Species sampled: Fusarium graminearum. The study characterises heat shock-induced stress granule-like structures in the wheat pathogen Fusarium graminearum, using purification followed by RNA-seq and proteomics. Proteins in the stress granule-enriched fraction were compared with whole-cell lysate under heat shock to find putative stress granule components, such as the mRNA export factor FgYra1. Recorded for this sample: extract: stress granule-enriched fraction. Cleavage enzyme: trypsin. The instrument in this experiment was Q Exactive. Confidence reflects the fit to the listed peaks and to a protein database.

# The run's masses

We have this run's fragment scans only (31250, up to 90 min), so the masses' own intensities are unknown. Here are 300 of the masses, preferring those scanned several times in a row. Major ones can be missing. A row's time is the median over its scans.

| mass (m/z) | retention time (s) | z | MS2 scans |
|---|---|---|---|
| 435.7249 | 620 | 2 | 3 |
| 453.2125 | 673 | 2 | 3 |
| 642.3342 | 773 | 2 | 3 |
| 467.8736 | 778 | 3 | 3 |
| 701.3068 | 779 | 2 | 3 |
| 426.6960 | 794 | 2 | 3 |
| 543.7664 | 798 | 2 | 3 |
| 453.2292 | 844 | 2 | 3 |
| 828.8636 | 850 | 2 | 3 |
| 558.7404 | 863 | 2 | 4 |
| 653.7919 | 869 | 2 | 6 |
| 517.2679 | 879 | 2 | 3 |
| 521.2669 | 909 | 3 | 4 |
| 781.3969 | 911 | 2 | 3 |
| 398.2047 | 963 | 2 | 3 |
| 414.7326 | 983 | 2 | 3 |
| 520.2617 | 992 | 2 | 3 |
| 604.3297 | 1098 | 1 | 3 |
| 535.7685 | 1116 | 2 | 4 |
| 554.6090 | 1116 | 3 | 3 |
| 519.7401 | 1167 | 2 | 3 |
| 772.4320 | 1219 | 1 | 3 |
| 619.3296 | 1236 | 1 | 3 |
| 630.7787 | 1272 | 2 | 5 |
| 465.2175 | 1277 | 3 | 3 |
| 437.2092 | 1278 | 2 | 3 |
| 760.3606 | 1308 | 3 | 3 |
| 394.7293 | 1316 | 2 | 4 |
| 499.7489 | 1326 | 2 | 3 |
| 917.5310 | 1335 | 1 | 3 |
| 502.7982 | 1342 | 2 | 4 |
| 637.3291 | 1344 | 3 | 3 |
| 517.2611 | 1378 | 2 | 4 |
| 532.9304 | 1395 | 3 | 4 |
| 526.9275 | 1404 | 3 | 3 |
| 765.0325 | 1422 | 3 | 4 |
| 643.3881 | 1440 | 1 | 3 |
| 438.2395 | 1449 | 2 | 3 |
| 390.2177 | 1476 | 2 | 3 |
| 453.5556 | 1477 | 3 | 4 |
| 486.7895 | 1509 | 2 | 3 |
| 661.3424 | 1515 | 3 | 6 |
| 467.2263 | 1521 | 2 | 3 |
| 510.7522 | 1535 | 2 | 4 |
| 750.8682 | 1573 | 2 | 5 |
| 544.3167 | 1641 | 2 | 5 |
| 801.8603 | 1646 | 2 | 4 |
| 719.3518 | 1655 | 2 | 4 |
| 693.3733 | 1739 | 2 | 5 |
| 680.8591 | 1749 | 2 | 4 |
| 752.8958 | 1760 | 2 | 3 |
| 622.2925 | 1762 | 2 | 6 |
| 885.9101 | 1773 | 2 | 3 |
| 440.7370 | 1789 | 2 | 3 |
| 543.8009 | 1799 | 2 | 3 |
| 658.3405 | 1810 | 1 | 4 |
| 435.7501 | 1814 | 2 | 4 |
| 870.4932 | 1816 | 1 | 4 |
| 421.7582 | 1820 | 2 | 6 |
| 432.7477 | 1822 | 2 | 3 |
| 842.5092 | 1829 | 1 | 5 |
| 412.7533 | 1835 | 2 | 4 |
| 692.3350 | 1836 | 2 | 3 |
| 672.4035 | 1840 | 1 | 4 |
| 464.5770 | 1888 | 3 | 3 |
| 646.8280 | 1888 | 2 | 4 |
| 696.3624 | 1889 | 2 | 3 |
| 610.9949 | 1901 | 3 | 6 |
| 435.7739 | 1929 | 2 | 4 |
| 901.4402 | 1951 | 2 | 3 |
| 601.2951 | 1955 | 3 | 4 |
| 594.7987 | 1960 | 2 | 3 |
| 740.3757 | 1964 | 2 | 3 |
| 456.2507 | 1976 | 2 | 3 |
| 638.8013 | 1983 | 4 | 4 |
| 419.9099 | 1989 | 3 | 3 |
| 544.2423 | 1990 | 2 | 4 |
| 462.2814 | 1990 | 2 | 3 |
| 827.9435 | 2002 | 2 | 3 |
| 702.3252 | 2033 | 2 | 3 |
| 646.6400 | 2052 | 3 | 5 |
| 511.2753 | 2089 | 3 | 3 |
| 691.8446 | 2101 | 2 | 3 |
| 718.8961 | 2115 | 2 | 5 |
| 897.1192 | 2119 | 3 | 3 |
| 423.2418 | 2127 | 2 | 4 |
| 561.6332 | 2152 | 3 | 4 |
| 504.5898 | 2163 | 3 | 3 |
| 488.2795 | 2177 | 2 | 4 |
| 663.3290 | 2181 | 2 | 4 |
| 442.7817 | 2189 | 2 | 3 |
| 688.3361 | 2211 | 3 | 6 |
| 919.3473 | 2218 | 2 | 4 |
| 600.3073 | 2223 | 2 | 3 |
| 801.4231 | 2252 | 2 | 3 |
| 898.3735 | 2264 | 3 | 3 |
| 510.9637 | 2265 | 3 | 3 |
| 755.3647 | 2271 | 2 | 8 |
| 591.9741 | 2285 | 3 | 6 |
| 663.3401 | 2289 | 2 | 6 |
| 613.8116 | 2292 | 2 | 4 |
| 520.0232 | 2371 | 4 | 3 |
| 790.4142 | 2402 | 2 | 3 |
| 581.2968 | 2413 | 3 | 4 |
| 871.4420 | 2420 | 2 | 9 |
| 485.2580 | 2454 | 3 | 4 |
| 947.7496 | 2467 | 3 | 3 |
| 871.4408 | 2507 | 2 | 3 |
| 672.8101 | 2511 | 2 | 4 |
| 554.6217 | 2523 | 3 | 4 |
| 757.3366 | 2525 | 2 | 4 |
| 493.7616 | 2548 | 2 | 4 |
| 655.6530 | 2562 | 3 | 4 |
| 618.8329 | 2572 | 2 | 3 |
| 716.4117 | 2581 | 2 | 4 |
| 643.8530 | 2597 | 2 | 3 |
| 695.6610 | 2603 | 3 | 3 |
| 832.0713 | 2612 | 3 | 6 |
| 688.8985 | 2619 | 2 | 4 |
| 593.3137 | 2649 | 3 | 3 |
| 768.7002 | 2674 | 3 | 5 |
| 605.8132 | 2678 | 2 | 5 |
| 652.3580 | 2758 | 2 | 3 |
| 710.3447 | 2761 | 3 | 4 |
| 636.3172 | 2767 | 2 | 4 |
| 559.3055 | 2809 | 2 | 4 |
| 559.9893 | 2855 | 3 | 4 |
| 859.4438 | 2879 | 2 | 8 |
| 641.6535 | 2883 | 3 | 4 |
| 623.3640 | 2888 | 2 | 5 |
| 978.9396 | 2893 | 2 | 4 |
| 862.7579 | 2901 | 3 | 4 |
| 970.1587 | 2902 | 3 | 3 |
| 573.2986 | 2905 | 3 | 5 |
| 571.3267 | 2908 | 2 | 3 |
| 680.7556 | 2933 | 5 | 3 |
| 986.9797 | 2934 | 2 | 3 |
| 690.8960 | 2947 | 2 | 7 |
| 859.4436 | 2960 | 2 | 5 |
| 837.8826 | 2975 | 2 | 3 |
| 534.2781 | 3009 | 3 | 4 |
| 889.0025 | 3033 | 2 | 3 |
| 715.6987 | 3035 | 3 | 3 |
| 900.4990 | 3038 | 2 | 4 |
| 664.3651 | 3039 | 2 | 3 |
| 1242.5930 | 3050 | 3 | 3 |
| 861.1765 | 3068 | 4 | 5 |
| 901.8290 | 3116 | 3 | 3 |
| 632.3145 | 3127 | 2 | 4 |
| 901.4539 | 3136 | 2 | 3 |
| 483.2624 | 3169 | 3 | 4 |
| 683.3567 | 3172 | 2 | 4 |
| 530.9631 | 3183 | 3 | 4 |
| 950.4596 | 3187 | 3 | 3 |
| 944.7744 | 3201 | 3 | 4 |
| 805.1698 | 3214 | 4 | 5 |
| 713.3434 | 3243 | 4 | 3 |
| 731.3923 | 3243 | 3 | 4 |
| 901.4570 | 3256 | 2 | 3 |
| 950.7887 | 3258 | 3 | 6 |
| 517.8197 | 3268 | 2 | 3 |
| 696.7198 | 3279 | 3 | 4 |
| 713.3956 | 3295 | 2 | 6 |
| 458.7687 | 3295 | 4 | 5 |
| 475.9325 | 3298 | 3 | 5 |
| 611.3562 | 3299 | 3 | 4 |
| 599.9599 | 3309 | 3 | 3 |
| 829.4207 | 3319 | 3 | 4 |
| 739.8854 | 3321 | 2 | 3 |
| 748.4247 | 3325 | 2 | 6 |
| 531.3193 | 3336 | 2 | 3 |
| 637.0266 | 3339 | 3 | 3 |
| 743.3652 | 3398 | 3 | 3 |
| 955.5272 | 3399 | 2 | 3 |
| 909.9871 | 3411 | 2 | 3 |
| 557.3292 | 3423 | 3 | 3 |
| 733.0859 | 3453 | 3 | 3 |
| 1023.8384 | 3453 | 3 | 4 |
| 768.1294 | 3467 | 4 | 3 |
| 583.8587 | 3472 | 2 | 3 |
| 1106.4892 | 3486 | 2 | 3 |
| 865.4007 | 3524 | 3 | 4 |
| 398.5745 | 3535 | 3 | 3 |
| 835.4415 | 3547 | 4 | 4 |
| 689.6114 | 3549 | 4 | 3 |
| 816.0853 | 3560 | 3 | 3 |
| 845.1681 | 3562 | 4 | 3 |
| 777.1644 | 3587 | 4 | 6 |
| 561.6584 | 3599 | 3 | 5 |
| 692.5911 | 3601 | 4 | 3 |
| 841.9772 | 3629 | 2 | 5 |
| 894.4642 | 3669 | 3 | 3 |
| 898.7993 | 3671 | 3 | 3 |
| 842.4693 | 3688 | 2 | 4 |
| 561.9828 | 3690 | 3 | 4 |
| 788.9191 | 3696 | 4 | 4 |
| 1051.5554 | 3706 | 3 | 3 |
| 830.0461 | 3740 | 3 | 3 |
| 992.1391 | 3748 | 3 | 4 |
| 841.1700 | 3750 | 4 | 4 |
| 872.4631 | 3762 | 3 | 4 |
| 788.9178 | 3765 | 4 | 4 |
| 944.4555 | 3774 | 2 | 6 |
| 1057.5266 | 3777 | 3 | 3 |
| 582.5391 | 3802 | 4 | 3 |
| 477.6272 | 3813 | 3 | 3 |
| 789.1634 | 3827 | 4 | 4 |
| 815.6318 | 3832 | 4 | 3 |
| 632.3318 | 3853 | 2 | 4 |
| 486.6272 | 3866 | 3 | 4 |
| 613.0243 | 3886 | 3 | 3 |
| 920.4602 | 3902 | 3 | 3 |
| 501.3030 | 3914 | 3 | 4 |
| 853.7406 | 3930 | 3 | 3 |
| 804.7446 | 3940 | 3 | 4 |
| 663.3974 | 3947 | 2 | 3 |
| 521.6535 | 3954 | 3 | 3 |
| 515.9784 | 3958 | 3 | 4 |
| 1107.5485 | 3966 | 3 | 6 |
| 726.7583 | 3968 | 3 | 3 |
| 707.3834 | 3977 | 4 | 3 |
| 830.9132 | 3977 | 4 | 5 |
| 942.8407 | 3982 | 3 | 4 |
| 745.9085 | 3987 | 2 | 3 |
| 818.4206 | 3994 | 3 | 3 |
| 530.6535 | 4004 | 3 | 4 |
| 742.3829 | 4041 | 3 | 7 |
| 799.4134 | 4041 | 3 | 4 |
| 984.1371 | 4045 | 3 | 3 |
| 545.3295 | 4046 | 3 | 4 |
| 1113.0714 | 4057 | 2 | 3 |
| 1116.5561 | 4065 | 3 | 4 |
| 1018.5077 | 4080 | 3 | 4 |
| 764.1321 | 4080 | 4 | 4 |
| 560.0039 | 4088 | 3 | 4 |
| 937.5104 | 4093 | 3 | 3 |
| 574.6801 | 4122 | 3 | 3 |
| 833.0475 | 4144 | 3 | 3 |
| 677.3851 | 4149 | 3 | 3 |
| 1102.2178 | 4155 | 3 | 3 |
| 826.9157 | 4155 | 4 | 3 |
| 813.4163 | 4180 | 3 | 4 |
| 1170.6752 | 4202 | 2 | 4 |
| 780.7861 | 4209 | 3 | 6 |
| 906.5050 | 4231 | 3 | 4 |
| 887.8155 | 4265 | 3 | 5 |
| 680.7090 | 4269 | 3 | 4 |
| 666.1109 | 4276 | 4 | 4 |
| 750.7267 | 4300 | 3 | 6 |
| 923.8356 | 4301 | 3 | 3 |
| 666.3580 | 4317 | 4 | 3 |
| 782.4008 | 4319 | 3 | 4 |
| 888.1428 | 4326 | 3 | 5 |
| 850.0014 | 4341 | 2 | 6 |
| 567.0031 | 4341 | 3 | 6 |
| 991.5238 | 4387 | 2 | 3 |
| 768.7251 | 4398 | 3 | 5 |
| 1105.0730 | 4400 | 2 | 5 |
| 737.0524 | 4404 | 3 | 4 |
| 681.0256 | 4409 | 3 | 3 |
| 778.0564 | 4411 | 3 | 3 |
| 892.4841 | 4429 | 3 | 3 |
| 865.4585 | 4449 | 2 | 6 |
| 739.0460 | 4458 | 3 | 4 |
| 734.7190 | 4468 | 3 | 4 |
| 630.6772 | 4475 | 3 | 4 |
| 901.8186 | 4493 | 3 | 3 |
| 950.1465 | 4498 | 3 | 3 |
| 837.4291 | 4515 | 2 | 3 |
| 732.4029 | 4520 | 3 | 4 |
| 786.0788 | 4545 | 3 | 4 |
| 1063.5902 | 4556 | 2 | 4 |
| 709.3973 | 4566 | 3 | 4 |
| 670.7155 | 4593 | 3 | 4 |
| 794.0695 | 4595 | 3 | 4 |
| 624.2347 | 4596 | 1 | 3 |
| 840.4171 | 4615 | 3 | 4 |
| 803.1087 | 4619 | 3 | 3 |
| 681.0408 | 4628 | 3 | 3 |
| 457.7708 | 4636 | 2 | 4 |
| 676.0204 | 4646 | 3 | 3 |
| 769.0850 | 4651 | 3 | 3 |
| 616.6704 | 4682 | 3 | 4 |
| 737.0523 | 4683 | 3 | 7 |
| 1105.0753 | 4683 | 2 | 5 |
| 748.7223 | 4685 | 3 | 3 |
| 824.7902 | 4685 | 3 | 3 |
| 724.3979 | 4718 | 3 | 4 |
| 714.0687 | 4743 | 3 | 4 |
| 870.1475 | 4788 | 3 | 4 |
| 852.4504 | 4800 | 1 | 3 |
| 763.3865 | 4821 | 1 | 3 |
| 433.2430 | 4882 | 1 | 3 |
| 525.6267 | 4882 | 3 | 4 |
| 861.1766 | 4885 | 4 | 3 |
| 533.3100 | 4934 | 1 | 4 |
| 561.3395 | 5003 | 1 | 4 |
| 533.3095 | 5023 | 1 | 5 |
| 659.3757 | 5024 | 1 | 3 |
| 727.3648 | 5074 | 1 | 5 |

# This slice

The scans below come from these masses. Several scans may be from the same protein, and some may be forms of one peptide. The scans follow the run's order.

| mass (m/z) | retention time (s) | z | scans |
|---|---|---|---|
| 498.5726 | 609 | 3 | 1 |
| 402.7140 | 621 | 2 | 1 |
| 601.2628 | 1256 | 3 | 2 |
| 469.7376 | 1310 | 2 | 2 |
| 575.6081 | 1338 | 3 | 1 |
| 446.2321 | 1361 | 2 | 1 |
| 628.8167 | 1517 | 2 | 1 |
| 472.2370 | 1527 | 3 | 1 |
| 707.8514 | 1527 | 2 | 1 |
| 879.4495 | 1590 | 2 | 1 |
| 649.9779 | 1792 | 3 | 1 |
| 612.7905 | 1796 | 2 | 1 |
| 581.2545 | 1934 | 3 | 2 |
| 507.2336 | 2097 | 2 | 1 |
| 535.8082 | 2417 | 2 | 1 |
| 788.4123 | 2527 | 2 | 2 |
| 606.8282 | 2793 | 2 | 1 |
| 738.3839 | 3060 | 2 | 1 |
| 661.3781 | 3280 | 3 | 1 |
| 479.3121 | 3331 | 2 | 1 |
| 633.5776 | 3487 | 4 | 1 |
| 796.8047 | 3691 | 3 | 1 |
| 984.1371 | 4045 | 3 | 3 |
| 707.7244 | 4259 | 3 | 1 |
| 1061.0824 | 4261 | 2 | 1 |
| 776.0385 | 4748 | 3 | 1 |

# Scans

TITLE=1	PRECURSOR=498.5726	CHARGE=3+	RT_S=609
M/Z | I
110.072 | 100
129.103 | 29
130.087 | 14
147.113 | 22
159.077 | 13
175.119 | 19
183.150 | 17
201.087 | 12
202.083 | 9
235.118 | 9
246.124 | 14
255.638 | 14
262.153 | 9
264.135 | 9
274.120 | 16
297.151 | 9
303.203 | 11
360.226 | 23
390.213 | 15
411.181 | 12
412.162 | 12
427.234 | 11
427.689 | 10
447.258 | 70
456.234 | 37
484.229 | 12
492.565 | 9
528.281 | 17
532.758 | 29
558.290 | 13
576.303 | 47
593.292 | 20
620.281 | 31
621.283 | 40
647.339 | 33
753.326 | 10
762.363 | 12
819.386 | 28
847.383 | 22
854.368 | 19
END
Putative IDs: {"KTNTTEGDAESGGVK": 0.99}
Fragment assignments: y1 147.113; y3 303.203; y4 360.226; y5 447.258; y6 576.303; y7 647.339; y8 762.363; y9 819.386; b8 847.383; y1-H2O 129.103; y1-NH3 130.087; y6-H2O 558.290; b4-H2O 427.234; b5-H2O 528.281; internal SGG 202.083

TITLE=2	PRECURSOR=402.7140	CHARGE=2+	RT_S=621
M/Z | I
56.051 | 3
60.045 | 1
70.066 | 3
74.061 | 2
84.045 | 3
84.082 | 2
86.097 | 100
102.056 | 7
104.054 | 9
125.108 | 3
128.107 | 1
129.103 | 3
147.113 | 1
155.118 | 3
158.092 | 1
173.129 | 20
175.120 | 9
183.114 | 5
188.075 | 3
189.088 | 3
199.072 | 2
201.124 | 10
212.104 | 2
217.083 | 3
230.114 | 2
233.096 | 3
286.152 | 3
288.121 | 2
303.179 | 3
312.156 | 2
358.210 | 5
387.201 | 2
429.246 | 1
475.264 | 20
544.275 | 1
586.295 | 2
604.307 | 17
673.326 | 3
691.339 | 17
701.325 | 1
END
Putative IDs: {"LSEATQR": 0.99}
Fragment assignments: y1 175.120; y2 303.179; y4 475.264; y5 604.307; y6 691.339; b2 201.124; y1-NH3 158.092; y2-NH3 286.152; y3-NH3 387.201; y5-H2O 586.295; y6-H2O 673.326; b2-H2O 183.114; b3-H2O 312.156; a2 173.129; internal SE-CO 189.088; internal SE-H2O 199.072; internal TQ-H2O 212.104; internal SE 217.083; internal TQ 230.114; internal SEA 288.121; imm S 60.045; imm T 74.061; imm E-H2O 84.045; imm L/I 86.097; imm E 102.056

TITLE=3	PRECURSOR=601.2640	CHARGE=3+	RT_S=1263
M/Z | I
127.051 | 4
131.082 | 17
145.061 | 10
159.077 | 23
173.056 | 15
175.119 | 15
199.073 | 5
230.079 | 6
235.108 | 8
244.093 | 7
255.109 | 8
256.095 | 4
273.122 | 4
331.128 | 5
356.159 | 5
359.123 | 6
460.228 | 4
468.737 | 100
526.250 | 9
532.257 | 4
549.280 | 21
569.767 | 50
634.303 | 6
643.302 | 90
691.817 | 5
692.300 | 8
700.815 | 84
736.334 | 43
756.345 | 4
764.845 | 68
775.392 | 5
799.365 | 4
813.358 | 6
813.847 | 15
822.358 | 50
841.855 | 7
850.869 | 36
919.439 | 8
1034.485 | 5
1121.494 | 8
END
Putative IDs: unknown

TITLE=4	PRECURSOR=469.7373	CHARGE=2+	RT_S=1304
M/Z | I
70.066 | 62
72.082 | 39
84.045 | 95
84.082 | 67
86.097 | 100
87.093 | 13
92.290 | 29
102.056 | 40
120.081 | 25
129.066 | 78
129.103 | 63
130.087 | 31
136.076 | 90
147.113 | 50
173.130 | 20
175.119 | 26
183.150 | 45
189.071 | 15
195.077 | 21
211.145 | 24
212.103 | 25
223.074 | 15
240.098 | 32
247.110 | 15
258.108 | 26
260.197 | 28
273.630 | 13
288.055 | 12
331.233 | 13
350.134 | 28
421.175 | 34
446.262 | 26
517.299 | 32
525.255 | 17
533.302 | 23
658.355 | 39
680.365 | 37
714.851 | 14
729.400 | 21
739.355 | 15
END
Putative IDs: {"EQYADAIK picked at isotope +1": 0.99}
Fragment assignments: y1 147.113; y2 260.197; y3 331.233; y4 446.262; y5 517.299; y6 680.365; b2 258.108; b3 421.175; y1-H2O 129.103; y1-NH3 130.087; b2-H2O 240.098; a1 102.056; internal YAD 350.134; imm E-H2O 84.045; imm K-NH3 84.082; imm L/I 86.097; imm Y 136.076

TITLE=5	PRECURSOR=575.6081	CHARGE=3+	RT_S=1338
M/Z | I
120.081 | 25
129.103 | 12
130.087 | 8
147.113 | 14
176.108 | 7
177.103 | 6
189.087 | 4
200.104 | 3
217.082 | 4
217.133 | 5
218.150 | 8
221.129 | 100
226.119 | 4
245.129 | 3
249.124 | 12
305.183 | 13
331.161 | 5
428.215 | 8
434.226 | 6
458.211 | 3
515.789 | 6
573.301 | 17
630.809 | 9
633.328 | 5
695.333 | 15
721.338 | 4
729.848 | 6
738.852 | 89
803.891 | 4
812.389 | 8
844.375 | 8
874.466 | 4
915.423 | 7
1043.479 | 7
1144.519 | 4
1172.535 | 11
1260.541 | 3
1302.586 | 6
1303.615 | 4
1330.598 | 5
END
Putative IDs: {"TFSEDDRIQAQESAK": 0.99}
Fragment assignments: y1 147.113; y2 218.150; y3 305.183; y4 434.226; y6 633.328; y8 874.466; y9(2+) 515.789; y10(2+) 573.301; y11(2+) 630.809; y12(2+) 695.333; y13(2+) 738.852; y14(2+) 812.389; b2 249.124; y1-H2O 129.103; y1-NH3 130.087; y13-H2O(2+) 729.848; a2 221.129; internal SE-CO 189.087; internal QA 200.104; internal SE 217.082; imm F 120.081

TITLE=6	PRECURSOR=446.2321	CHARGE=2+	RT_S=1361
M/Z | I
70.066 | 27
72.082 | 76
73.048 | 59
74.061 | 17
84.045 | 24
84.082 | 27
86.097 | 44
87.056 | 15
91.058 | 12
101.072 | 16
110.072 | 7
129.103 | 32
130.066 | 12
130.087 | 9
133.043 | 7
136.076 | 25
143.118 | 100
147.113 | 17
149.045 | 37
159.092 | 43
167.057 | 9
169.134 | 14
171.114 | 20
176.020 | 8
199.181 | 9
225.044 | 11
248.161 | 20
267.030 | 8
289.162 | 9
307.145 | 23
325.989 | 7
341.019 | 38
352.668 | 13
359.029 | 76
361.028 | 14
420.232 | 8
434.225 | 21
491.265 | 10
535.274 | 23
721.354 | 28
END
Putative IDs: {"AVWTGETK": 0.99}
Fragment assignments: y1 147.113; y2 248.161; y4 434.225; y5 535.274; y6 721.354; b2 171.114; y1-H2O 129.103; y1-NH3 130.087; y6-NH3(2+) 352.668; a2 143.118; imm V 72.082; imm T 74.061; imm E-H2O 84.045; imm K-NH3 84.082; imm W 159.092

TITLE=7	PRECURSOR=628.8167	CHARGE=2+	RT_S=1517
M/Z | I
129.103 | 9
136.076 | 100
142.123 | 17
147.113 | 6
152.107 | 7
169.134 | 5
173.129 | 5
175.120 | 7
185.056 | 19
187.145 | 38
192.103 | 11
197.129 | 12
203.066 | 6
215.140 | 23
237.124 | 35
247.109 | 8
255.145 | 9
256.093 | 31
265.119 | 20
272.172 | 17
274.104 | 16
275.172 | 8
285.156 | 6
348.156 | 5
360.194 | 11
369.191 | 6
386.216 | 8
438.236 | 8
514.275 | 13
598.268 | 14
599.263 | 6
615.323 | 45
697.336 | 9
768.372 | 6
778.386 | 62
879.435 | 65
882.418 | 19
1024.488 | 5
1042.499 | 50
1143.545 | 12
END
Putative IDs: {"LTYTYTQNPR": 0.99}
Fragment assignments: y1 175.120; y2 272.172; y3 386.216; y4 514.275; y5 615.323; y6 778.386; y7 879.435; y8 1042.499; y9 1143.545; b2 215.140; y2-NH3 255.145; y3-NH3 369.191; y8-H2O 1024.488; b2-H2O 197.129; b3-H2O 360.194; a2 187.145; internal TY-CO 237.124; internal TY-H2O 247.109; internal TY 265.119; imm Y 136.076

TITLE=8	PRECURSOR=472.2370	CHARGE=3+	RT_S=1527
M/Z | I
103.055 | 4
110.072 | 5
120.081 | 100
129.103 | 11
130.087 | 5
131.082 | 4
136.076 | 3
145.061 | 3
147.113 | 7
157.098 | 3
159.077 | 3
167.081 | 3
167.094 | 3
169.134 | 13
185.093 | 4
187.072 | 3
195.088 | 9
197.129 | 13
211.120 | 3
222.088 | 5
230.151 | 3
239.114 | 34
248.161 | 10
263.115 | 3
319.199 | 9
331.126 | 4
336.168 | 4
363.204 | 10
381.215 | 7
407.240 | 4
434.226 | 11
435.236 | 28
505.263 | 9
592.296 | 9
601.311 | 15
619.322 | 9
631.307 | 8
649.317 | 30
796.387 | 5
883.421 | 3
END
Putative IDs: {"THPVPSFGSADATK": 0.99}
Fragment assignments: y1 147.113; y2 248.161; y3 319.199; y4 434.226; y5 505.263; y6 592.296; y7 649.317; y8 796.387; y9 883.421; b2 239.114; b3 336.168; b4 435.236; b6 619.322; y1-H2O 129.103; y1-NH3 130.087; y2-H2O 230.151; y7-H2O 631.307; b6-H2O 601.311; a2 211.120; a4 407.240; internal SA-CO 131.082; internal GS 145.061; internal PS-CO 157.098; internal SA 159.077; internal PS-H2O 167.081; internal PV-CO 169.134; internal PS 185.093; internal AD 187.072; internal PV 197.129; internal GSAD 331.126; internal PVPS 381.215; imm H 110.072; imm F 120.081

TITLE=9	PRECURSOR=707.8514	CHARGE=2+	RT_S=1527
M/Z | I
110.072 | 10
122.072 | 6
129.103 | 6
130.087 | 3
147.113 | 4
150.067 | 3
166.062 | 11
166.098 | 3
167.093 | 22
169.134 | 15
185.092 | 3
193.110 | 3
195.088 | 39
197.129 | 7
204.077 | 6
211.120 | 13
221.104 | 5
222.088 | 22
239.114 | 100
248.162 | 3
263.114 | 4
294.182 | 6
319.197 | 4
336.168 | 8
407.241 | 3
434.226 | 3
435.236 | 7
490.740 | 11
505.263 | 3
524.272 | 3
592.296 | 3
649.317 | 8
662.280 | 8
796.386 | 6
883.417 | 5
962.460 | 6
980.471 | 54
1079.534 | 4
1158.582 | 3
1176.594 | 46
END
The same neutral mass as scan 8, at another charge and at about the same time. The peaks in common include scan 8's y2, y3, y4, y5, y6, y7, y8 and y9.
Putative IDs: {"THPVPSFGSADATK": 0.99}
Fragment assignments: y1 147.113; y2 248.162; y3 319.197; y4 434.226; y5 505.263; y6 592.296; y7 649.317; y8 796.386; y9 883.417; y10 980.471; y10(2+) 490.740; y11 1079.534; y12 1176.594; b2 239.114; b3 336.168; b4 435.236; y1-H2O 129.103; y1-NH3 130.087; y10-H2O 962.460; y12-H2O 1158.582; b2-H2O 221.104; a2 211.120; a4 407.241; internal PV-CO 169.134; internal PS 185.092; internal PV 197.129; internal PVP 294.182; imm H 110.072

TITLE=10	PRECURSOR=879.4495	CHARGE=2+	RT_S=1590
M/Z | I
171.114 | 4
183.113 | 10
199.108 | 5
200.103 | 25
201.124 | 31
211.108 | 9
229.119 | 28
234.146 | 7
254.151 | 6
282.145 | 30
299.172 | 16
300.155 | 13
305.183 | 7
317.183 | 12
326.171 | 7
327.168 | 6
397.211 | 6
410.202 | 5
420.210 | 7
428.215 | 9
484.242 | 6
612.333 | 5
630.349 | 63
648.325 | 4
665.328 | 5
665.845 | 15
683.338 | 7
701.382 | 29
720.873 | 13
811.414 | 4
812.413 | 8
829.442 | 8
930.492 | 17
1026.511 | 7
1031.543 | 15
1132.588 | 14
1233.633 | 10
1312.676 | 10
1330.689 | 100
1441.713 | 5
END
Putative IDs: {"EVAQPTTTTQAPLDASK": 0.99}
Fragment assignments: y2 234.146; y3 305.183; y4 420.210; y6 630.349; y7 701.382; y8 829.442; y9 930.492; y10 1031.543; y11 1132.588; y12 1233.633; y13 1330.689; y13(2+) 665.845; b2 229.119; b3 300.155; b4 428.215; y6-H2O 612.333; y8-NH3 812.413; y13-H2O 1312.676; y14-NH3 1441.713; y14-H2O(2+) 720.873; b2-H2O 211.108; b3-H2O 282.145; b4-H2O 410.202; a2 201.124; internal VA 171.114; internal PT 199.108; internal AQ 200.103; internal VAQ 299.172; internal PLD 326.171; internal QPT 327.168; internal APLD 397.211; internal PLDAS 484.242

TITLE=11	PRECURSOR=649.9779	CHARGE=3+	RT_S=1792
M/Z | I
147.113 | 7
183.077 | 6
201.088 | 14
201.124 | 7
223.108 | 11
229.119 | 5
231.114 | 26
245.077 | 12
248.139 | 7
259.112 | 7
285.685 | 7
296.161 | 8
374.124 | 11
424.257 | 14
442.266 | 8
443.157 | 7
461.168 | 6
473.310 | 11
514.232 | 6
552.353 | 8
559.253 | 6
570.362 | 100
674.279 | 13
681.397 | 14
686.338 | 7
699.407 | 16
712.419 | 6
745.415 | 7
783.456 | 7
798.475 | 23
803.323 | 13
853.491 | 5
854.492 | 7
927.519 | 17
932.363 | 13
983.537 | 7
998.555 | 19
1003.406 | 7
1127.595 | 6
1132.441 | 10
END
Putative IDs: {"QFDSVDEEAEVEPPTKK": 0.99}
Fragment assignments: y1 147.113; y4 473.310; y5 570.362; y5(2+) 285.685; y6 699.407; y7 798.475; y8 927.519; y9 998.555; y10 1127.595; y12(2+) 686.338; y5-H2O 552.353; y6-H2O 681.397; b2-NH3 259.112; b4-NH3 461.168; b5-H2O 559.253; b6-H2O 674.279; b7-H2O 803.323; b8-H2O 932.363; b9-H2O 1003.406; b10-H2O 1132.441; a2 248.139; internal EA-H2O 183.077; internal EA 201.088; internal EV-CO 201.124; internal EV 229.119; internal DE 245.077; internal PPT 296.161; internal DEE 374.124; internal PPTK 424.257

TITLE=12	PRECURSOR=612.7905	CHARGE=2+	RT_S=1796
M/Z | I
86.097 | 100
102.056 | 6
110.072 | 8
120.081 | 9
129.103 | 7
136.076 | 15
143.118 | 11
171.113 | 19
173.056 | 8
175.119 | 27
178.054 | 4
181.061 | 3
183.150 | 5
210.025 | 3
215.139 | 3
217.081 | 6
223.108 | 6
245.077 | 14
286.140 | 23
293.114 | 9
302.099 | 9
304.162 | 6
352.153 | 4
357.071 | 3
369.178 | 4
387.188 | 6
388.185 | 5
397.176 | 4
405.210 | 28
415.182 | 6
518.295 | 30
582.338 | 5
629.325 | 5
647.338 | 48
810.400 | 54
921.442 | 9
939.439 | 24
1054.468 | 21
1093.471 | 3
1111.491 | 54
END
Putative IDs: {"LGDEYEITER": 0.99}
Fragment assignments: y1 175.119; y2 304.162; y3 405.210; y4 518.295; y5 647.338; y6 810.400; y7 939.439; y8 1054.468; y9 1111.491; b2 171.113; b3 286.140; b4 415.182; y3-NH3 388.185; y5-H2O 629.325; y9-H2O 1093.471; b4-H2O 397.176; a2 143.118; a4 387.188; internal GD 173.056; internal IT 215.139; internal DE-CO 217.081; internal DE 245.077; internal EY 293.114; internal GDE 302.099; imm L/I 86.097; imm E 102.056; imm Y 136.076

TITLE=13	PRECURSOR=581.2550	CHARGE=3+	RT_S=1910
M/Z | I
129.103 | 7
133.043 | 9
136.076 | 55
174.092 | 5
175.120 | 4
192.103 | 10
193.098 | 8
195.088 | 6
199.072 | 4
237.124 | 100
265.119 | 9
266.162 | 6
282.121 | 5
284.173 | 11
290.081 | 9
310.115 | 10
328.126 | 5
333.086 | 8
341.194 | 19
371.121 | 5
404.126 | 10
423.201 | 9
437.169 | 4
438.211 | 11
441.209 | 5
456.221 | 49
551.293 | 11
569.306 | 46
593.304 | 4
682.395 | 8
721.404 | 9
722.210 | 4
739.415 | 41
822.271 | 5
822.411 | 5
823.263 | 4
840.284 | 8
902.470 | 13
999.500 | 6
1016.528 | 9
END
Putative IDs: unassigned

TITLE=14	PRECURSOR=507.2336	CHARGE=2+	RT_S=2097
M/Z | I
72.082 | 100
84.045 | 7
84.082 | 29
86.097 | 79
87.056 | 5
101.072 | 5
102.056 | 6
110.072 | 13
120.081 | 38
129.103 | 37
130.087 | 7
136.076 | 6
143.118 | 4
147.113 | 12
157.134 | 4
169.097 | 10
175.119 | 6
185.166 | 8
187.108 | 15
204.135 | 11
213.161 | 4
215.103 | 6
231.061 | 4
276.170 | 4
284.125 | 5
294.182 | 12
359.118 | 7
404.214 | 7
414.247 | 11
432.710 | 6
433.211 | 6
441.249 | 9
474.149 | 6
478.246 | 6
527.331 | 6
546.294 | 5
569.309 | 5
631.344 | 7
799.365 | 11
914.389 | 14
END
Putative IDs: {"VDDDQFFK": 0.99}
Fragment assignments: y1 147.113; y2 294.182; y3 441.249; y4 569.309; y6 799.365; y7 914.389; b2 215.103; y1-H2O 129.103; y1-NH3 130.087; y2-H2O 276.170; a2 187.108; internal DD 231.061; internal DDQ 359.118; internal DDDQ 474.149; imm V 72.082; imm Q-NH3 84.045; imm K-NH3 84.082; imm Q 101.072; imm F 120.081

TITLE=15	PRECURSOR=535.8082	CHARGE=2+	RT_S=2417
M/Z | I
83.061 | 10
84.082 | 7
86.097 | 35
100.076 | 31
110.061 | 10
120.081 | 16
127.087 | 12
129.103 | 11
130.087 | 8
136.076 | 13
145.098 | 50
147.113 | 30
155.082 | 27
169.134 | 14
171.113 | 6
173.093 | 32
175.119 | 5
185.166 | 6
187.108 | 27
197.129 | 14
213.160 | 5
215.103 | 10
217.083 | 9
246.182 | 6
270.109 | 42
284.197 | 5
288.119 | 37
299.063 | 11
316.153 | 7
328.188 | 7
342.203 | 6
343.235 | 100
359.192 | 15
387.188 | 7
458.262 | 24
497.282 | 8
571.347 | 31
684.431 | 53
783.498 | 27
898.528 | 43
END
Putative IDs: {"ATDVLLDPVK": 0.99}
Fragment assignments: y1 147.113; y2 246.182; y3 343.235; y4 458.262; y5 571.347; y6 684.431; y7 783.498; y8 898.528; b2 173.093; b3 288.119; b4 387.188; y1-H2O 129.103; y1-NH3 130.087; b2-H2O 155.082; b3-H2O 270.109; a2 145.098; a4 359.192; internal PV-CO 169.134; internal VL-CO 185.166; internal DV-CO 187.108; internal PV 197.129; internal VL 213.160; internal DV 215.103; internal TD 217.083; internal TDV 316.153; internal DVL 328.188; internal LLD 342.203; imm K-NH3 84.082; imm L/I 86.097

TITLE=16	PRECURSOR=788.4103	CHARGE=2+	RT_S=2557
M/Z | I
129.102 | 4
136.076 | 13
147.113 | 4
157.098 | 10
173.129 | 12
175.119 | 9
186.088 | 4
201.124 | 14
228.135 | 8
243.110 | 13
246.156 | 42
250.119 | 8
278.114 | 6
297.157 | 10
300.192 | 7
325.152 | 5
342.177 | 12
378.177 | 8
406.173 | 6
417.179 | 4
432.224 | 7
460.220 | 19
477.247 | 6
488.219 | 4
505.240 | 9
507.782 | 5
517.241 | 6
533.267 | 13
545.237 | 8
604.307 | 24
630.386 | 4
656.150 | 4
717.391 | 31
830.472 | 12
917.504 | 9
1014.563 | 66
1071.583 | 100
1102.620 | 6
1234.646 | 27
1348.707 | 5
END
Putative IDs: {"VGANYGPSLLATADAR": 0.99}
Fragment assignments: y1 175.119; y2 246.156; y4 432.224; y5 533.267; y6 604.307; y7 717.391; y8 830.472; y9 917.504; y10 1014.563; y10(2+) 507.782; y11 1071.583; y12 1234.646; y13 1348.707; b2 157.098; b3 228.135; b4 342.177; b5 505.240; b4-NH3 325.152; b5-NH3 488.219; b6-NH3 545.237; a2 129.102; a5 477.247; internal SL-CO 173.129; internal AN 186.088; internal SL 201.124; internal GAN 243.110; internal NY-CO 250.119; internal NY 278.114; internal GANY 406.173; imm Y 136.076

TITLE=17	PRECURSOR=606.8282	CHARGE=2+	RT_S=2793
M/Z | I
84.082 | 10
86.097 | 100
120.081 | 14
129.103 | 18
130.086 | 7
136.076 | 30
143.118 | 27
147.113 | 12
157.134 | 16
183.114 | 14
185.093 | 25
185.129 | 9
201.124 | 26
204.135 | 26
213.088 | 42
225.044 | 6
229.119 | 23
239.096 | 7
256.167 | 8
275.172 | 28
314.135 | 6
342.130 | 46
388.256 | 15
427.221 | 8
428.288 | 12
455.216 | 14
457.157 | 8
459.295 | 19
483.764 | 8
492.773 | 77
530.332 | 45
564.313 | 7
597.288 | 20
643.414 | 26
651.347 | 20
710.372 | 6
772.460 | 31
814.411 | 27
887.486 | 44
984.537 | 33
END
Putative IDs: {"IDPDEIAALAGK": 0.99}
Fragment assignments: y1 147.113; y2 204.135; y3 275.172; y4 388.256; y5 459.295; y6 530.332; y7 643.414; y8 772.460; y9 887.486; y10 984.537; y10(2+) 492.773; b2 229.119; y1-H2O 129.103; y1-NH3 130.086; y10-H2O(2+) 483.764; a2 201.124; internal IA-CO 157.134; internal DP-CO 185.093; internal IA 185.129; internal DP 213.088; internal IAA 256.167; internal PDE 342.130; internal PDEI 455.216; internal DPDE 457.157; internal PDEIAA 597.288; imm K-NH3 84.082; imm L/I 86.097

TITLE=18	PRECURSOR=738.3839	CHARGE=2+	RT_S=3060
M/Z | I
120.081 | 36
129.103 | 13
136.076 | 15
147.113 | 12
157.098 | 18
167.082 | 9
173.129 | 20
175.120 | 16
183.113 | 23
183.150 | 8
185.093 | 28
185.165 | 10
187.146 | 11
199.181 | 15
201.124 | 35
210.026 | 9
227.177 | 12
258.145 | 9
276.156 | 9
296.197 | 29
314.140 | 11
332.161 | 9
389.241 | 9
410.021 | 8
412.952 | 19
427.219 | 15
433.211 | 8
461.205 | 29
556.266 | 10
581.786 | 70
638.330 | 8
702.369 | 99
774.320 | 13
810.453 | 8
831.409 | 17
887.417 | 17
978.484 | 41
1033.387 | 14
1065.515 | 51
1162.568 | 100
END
Putative IDs: {"ISLPSFEPSEIEK": 0.99}
Fragment assignments: y1 147.113; y2 276.156; y3 389.241; y6 702.369; y7 831.409; y8 978.484; y9 1065.515; y10 1162.568; y10(2+) 581.786; y11(2+) 638.330; b2 201.124; y1-H2O 129.103; y2-H2O 258.145; b2-H2O 183.113; b3-H2O 296.197; a2 173.129; internal PS-CO 157.098; internal PS-H2O 167.082; internal PS 185.093; internal PSF 332.161; internal PSEI 427.219; internal PSFE 461.205; internal PSEIE 556.266; imm F 120.081

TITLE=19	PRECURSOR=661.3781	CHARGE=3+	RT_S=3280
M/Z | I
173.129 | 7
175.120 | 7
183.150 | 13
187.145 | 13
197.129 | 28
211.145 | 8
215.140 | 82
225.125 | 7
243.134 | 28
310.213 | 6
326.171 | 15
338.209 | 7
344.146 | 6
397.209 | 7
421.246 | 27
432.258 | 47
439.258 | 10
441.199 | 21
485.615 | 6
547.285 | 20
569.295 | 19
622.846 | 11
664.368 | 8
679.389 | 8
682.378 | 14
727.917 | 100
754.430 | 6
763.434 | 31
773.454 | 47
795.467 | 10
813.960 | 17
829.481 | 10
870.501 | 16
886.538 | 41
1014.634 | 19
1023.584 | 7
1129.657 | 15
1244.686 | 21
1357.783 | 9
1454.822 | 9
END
Putative IDs: {"EIITAPLDDKLILDGVTR": 0.99}
Fragment assignments: y1 175.120; y4 432.258; y5 547.285; y7 773.454; y8 886.538; y9 1014.634; y10 1129.657; y11 1244.686; y11(2+) 622.846; y12 1357.783; y12(2+) 679.389; y13 1454.822; y13(2+) 727.917; y14(2+) 763.434; y15(2+) 813.960; y16(2+) 870.501; b2 243.134; y14-H2O(2+) 754.430; b2-H2O 225.125; b3-H2O 338.209; b4-H2O 439.258; a2 215.140; internal PL-CO 183.150; internal PL 211.145; internal PLD 326.171; internal LDD 344.146; internal APLD 397.209; internal PLDD 441.199; internal PLDDK 569.295; internal PLDDKL 682.378

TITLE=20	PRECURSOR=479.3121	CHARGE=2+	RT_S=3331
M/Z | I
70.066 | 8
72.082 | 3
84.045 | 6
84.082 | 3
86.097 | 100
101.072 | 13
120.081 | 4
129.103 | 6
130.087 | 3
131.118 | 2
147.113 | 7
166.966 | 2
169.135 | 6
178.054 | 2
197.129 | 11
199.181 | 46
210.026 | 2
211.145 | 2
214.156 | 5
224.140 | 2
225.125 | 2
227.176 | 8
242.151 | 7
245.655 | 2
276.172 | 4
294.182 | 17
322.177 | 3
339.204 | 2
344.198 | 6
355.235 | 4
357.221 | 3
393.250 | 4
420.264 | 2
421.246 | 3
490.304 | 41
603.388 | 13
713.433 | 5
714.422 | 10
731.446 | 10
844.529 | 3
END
Putative IDs: {"LLQLPVFK": 0.99}
Fragment assignments: y1 147.113; y2 294.182; y3 393.250; y4 490.304; y4(2+) 245.655; y5 603.388; y6 731.446; y7 844.529; b2 227.176; b3 355.235; y1-H2O 129.103; y1-NH3 130.087; y2-H2O 276.172; y6-NH3 714.422; a2 199.181; internal PV-CO 169.135; internal PV 197.129; internal LP 211.145; internal LQ-CO 214.156; internal LQ 242.151; internal QLP 339.204; internal PVF 344.198; imm P 70.066; imm V 72.082; imm Q-NH3 84.045; imm K-NH3 84.082; imm L/I 86.097; imm Q 101.072; imm F 120.081

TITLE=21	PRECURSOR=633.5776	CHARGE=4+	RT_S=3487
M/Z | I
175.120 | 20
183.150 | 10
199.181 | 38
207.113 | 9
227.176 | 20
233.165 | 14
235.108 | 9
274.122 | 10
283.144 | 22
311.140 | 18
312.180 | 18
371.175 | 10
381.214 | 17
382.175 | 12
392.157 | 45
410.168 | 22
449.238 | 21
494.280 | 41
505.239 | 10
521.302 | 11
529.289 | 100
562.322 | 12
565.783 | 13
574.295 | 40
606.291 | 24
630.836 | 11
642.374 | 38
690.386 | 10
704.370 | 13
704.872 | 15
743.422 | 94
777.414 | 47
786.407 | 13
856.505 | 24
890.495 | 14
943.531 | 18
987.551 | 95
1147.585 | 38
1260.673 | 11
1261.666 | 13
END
Putative IDs: {"LLESFAAGTAYFIC[+57.0215]PISQIHHR": 0.99}
Fragment assignments: y1 175.120; y2 312.180; y3 449.238; y4 562.322; y5 690.386; y6 777.414; y7 890.495; y8 987.551; y8(2+) 494.280; y9 1147.585; y9(2+) 574.295; y10 1260.673; y10(2+) 630.836; y11(2+) 704.370; b2 227.176; y9-NH3(2+) 565.783; a2 199.181; internal SF-CO 207.113; internal SF 235.108; internal IC[+57.0215] 274.122; internal YF-CO 283.144; internal YF 311.140; internal IC[+57.0215]P 371.175; internal AYF 382.175; y11(2+) isotope 704.872; y10 isotope 1261.666

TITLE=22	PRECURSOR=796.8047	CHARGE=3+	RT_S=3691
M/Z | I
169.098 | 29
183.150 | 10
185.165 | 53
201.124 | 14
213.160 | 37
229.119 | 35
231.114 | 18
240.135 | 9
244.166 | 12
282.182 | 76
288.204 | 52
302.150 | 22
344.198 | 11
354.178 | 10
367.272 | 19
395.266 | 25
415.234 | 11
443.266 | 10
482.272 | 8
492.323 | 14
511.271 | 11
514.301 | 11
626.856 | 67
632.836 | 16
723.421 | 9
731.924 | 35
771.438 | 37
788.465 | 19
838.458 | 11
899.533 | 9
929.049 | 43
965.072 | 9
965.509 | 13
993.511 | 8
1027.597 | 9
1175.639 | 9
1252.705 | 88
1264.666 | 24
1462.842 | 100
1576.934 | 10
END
Putative IDs: {"VIFTAPALLPIPQQKPSLADLR": 0.90}
Fragment assignments: y2 288.204; y7 771.438; y8 899.533; y9 1027.597; y9(2+) 514.301; y11 1252.705; y11(2+) 626.856; y13 1462.842; y13(2+) 731.924; y14(2+) 788.465; y17(2+) 929.049; b2 213.160; b4-H2O 443.266; a2 185.165; internal AP 169.098; internal SL 201.124; internal DL 229.119; internal APA 240.135; internal PAL 282.182; internal PQQ 354.178; internal PALL 395.266; internal PQQK 482.272; internal PALLP 492.323

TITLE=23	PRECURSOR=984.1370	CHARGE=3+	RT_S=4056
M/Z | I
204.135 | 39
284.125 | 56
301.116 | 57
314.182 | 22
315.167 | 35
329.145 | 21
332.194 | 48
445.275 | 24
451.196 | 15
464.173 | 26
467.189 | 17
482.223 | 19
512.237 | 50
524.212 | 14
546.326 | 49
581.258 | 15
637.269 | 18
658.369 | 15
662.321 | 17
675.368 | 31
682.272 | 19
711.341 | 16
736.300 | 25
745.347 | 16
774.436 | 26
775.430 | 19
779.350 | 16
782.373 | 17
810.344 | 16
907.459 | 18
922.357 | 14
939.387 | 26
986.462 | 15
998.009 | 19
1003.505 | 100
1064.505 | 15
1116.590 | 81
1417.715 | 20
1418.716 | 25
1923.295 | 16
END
Putative IDs: {"DANYFAAGEPTPADIDSVLNDVETIQGK": 0.99}
Fragment assignments: y2 204.135; y3 332.194; y4 445.275; y5 546.326; y6 675.368; y7 774.436; y9 1003.505; y10 1116.590; y13 1417.715; y17(2+) 907.459; b3 301.116; b4 464.173; b8 810.344; b9 939.387; y3-H2O 314.182; y3-NH3 315.167; y19-NH3(2+) 998.009; b7-NH3 736.300; b9-NH3 922.357; internal GEP 284.125; internal NDV 329.145; internal PTPAD 482.223; internal PADID 512.237; y13 isotope 1418.716

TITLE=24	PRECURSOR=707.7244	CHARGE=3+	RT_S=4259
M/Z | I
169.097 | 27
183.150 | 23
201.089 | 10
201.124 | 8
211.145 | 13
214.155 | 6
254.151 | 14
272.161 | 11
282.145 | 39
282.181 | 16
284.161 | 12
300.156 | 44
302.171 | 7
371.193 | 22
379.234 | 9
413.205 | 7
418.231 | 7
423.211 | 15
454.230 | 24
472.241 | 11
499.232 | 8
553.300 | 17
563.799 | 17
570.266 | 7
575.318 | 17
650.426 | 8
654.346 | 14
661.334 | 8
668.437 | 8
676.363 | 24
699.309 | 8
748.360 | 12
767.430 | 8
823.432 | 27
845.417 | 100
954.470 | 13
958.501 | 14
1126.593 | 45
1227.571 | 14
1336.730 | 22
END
Putative IDs: {"[+42.0106]-ASVATVTLPLPALPSGWAAEK": 0.99}
Fragment assignments: y4 418.231; y6 661.334; y7 748.360; y8 845.417; y8(2+) 423.211; y9 958.501; y11 1126.593; y11(2+) 563.799; y13 1336.730; b2 201.089; b3 300.156; b4 371.193; b5 472.241; b3-H2O 282.145; b5-H2O 454.230; b6-H2O 553.300; b7-H2O 654.346; b8-H2O 767.430; a3 272.161; internal PA 169.097; internal LP-CO 183.150; internal TV 201.124; internal LP 211.145; internal LPA 282.181; internal TVT-H2O 284.161; internal TVT 302.171; internal PLPA 379.234; internal PSGWA 499.232; internal PSGWAA 570.266

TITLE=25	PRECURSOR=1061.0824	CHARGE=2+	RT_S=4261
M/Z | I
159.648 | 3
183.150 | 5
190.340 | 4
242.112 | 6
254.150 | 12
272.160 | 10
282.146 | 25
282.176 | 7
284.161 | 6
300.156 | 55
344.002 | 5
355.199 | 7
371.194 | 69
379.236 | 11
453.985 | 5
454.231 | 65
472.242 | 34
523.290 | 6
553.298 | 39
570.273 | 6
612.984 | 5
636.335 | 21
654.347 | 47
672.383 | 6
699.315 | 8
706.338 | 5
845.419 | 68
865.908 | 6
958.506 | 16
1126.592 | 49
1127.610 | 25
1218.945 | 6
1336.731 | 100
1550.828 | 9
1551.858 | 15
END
Same neutral mass as scan 24, at another charge and at about the same time. Shared peaks include scan 24's b3, b4, b5, y8, y9, y11 and y13.
Putative IDs: {"[+42.0106]-ASVATVTLPLPALPSGWAAEK": 0.90}
Fragment assignments: y8 845.419; y9 958.506; y11 1126.592; y13 1336.731; b3 300.156; b4 371.194; b5 472.242; b3-H2O 282.146; b5-H2O 454.231; b6-H2O 553.298; b7-H2O 654.347; a3 272.160; internal PSG 242.112; internal LPSG 355.199; internal PLPA 379.236; internal PALPSG 523.290; internal PSGWAA 570.273

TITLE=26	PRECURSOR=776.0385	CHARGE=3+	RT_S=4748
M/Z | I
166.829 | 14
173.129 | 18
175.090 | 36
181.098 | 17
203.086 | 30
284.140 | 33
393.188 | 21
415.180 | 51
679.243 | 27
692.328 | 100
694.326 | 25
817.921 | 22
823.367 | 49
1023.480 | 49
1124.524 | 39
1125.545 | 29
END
Putative IDs: {"AMEESMPTIIVTTVMPWMMK": 0.90}
Fragment assignments: y5 692.328; y6 823.367; y8 1023.480; y9 1124.524; b2 203.086; b6 679.243; a2 175.090; internal PW 284.140; internal MPW 415.180

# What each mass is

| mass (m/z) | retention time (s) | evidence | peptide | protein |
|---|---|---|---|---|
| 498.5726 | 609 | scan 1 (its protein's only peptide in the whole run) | KTNTTEGDAESGGVK | Dienelactone hydrolase domain-containing protein (A0A8H3PYQ1) (rests on one peptide) |
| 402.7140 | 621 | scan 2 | LSEATQR | J domain-containing protein (A0A9N8NB69) |
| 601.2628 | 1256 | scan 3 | unassigned | - |
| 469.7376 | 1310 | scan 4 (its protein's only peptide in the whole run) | EQYADAIK picked at isotope +1 | Dienelactone hydrolase domain-containing protein (A0A8H3PYQ1) (rests on one peptide) |
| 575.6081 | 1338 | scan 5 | TFSEDDRIQAQESAK | J domain-containing protein (A0A9N8NB69) |
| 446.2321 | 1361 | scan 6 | AVWTGETK | J domain-containing protein (A0A9N8NB69) |
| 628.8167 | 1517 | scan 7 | LTYTYTQNPR | Branched-chain-amino-acid aminotransferase (I1RKZ7) |
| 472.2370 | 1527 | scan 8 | THPVPSFGSADATK | J domain-containing protein (A0A9N8NB69) |
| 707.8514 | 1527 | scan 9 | THPVPSFGSADATK | J domain-containing protein (A0A9N8NB69) |
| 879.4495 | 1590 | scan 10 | EVAQPTTTTQAPLDASK | Branched-chain-amino-acid aminotransferase (I1RKZ7) |
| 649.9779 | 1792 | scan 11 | QFDSVDEEAEVEPPTKK | J domain-containing protein (A0A9N8NB69) |
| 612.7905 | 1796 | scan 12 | LGDEYEITER | Branched-chain-amino-acid aminotransferase (I1RKZ7) |
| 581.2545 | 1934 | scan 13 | unassigned | - |
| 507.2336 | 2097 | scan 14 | VDDDQFFK | J domain-containing protein (A0A9N8NB69) |
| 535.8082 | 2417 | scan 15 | ATDVLLDPVK | J domain-containing protein (A0A9N8NB69) |
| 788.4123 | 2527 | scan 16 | VGANYGPSLLATADAR | Branched-chain-amino-acid aminotransferase (I1RKZ7) |
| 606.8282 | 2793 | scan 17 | IDPDEIAALAGK | J domain-containing protein (A0A9N8NB69) |
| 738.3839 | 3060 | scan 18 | ISLPSFEPSEIEK | Branched-chain-amino-acid aminotransferase (I1RKZ7) |
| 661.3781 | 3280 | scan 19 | EIITAPLDDKLILDGVTR | Branched-chain-amino-acid aminotransferase (I1RKZ7) |
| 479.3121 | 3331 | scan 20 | LLQLPVFK | Pisatin demethylase (A0A2H3GUV9) |
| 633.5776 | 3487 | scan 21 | LLESFAAGTAYFIC[+57.0215]PISQIHHR | Branched-chain-amino-acid aminotransferase (I1RKZ7) |
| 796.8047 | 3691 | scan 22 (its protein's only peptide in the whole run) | VIFTAPALLPIPQQKPSLADLR | Uncharacterized protein (A0A2H3FIS4) (rests on one peptide) |
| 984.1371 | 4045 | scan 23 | DANYFAAGEPTPADIDSVLNDVETIQGK | J domain-containing protein (A0A9N8NB69) |
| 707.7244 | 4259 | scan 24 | [+42.0106]-ASVATVTLPLPALPSGWAAEK | J domain-containing protein (A0A9N8NB69) |
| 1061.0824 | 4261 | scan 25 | [+42.0106]-ASVATVTLPLPALPSGWAAEK | J domain-containing protein (A0A9N8NB69) |
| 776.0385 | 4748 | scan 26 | AMEESMPTIIVTTVMPWMMK | Pisatin demethylase (A0A2H3GUV9) |

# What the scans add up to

- Scans 1 and 4: 2 peptides of Dienelactone hydrolase domain-containing protein (MDCFG202_LOCUS434394, A0A8H3PYQ1, Gibberella zeae). These scans cover residues 203-210 and 233-247 of its 346 residues.
- Scans 2, 5, 6, 8, 9, 11, 14, 15, 17, 23, 24 and 25: 10 peptides of J domain-containing protein (MDCFG202_LOCUS4105, A0A9N8NB69, Gibberella zeae). These scans cover residues 2-22, 30-36, 57-71, 142-149, 154-163, 166-182, 206-219, 369-408 and 420-427 of its 444 residues.
- Scans 7, 10, 12, 16, 18, 19 and 21: 7 peptides of Branched-chain-amino-acid aminotransferase (FG04570.1, I1RKZ7, Gibberella zeae). These scans cover residues 22-48, 138-150, 235-250, 287-304, 315-324 and 340-361 of its 407 residues.
- Scans 20 and 26: 2 peptides of Pisatin demethylase (FUG_LOCUS220841, A0A2H3GUV9, Gibberella zeae). These scans cover residues 208-235 of its 493 residues.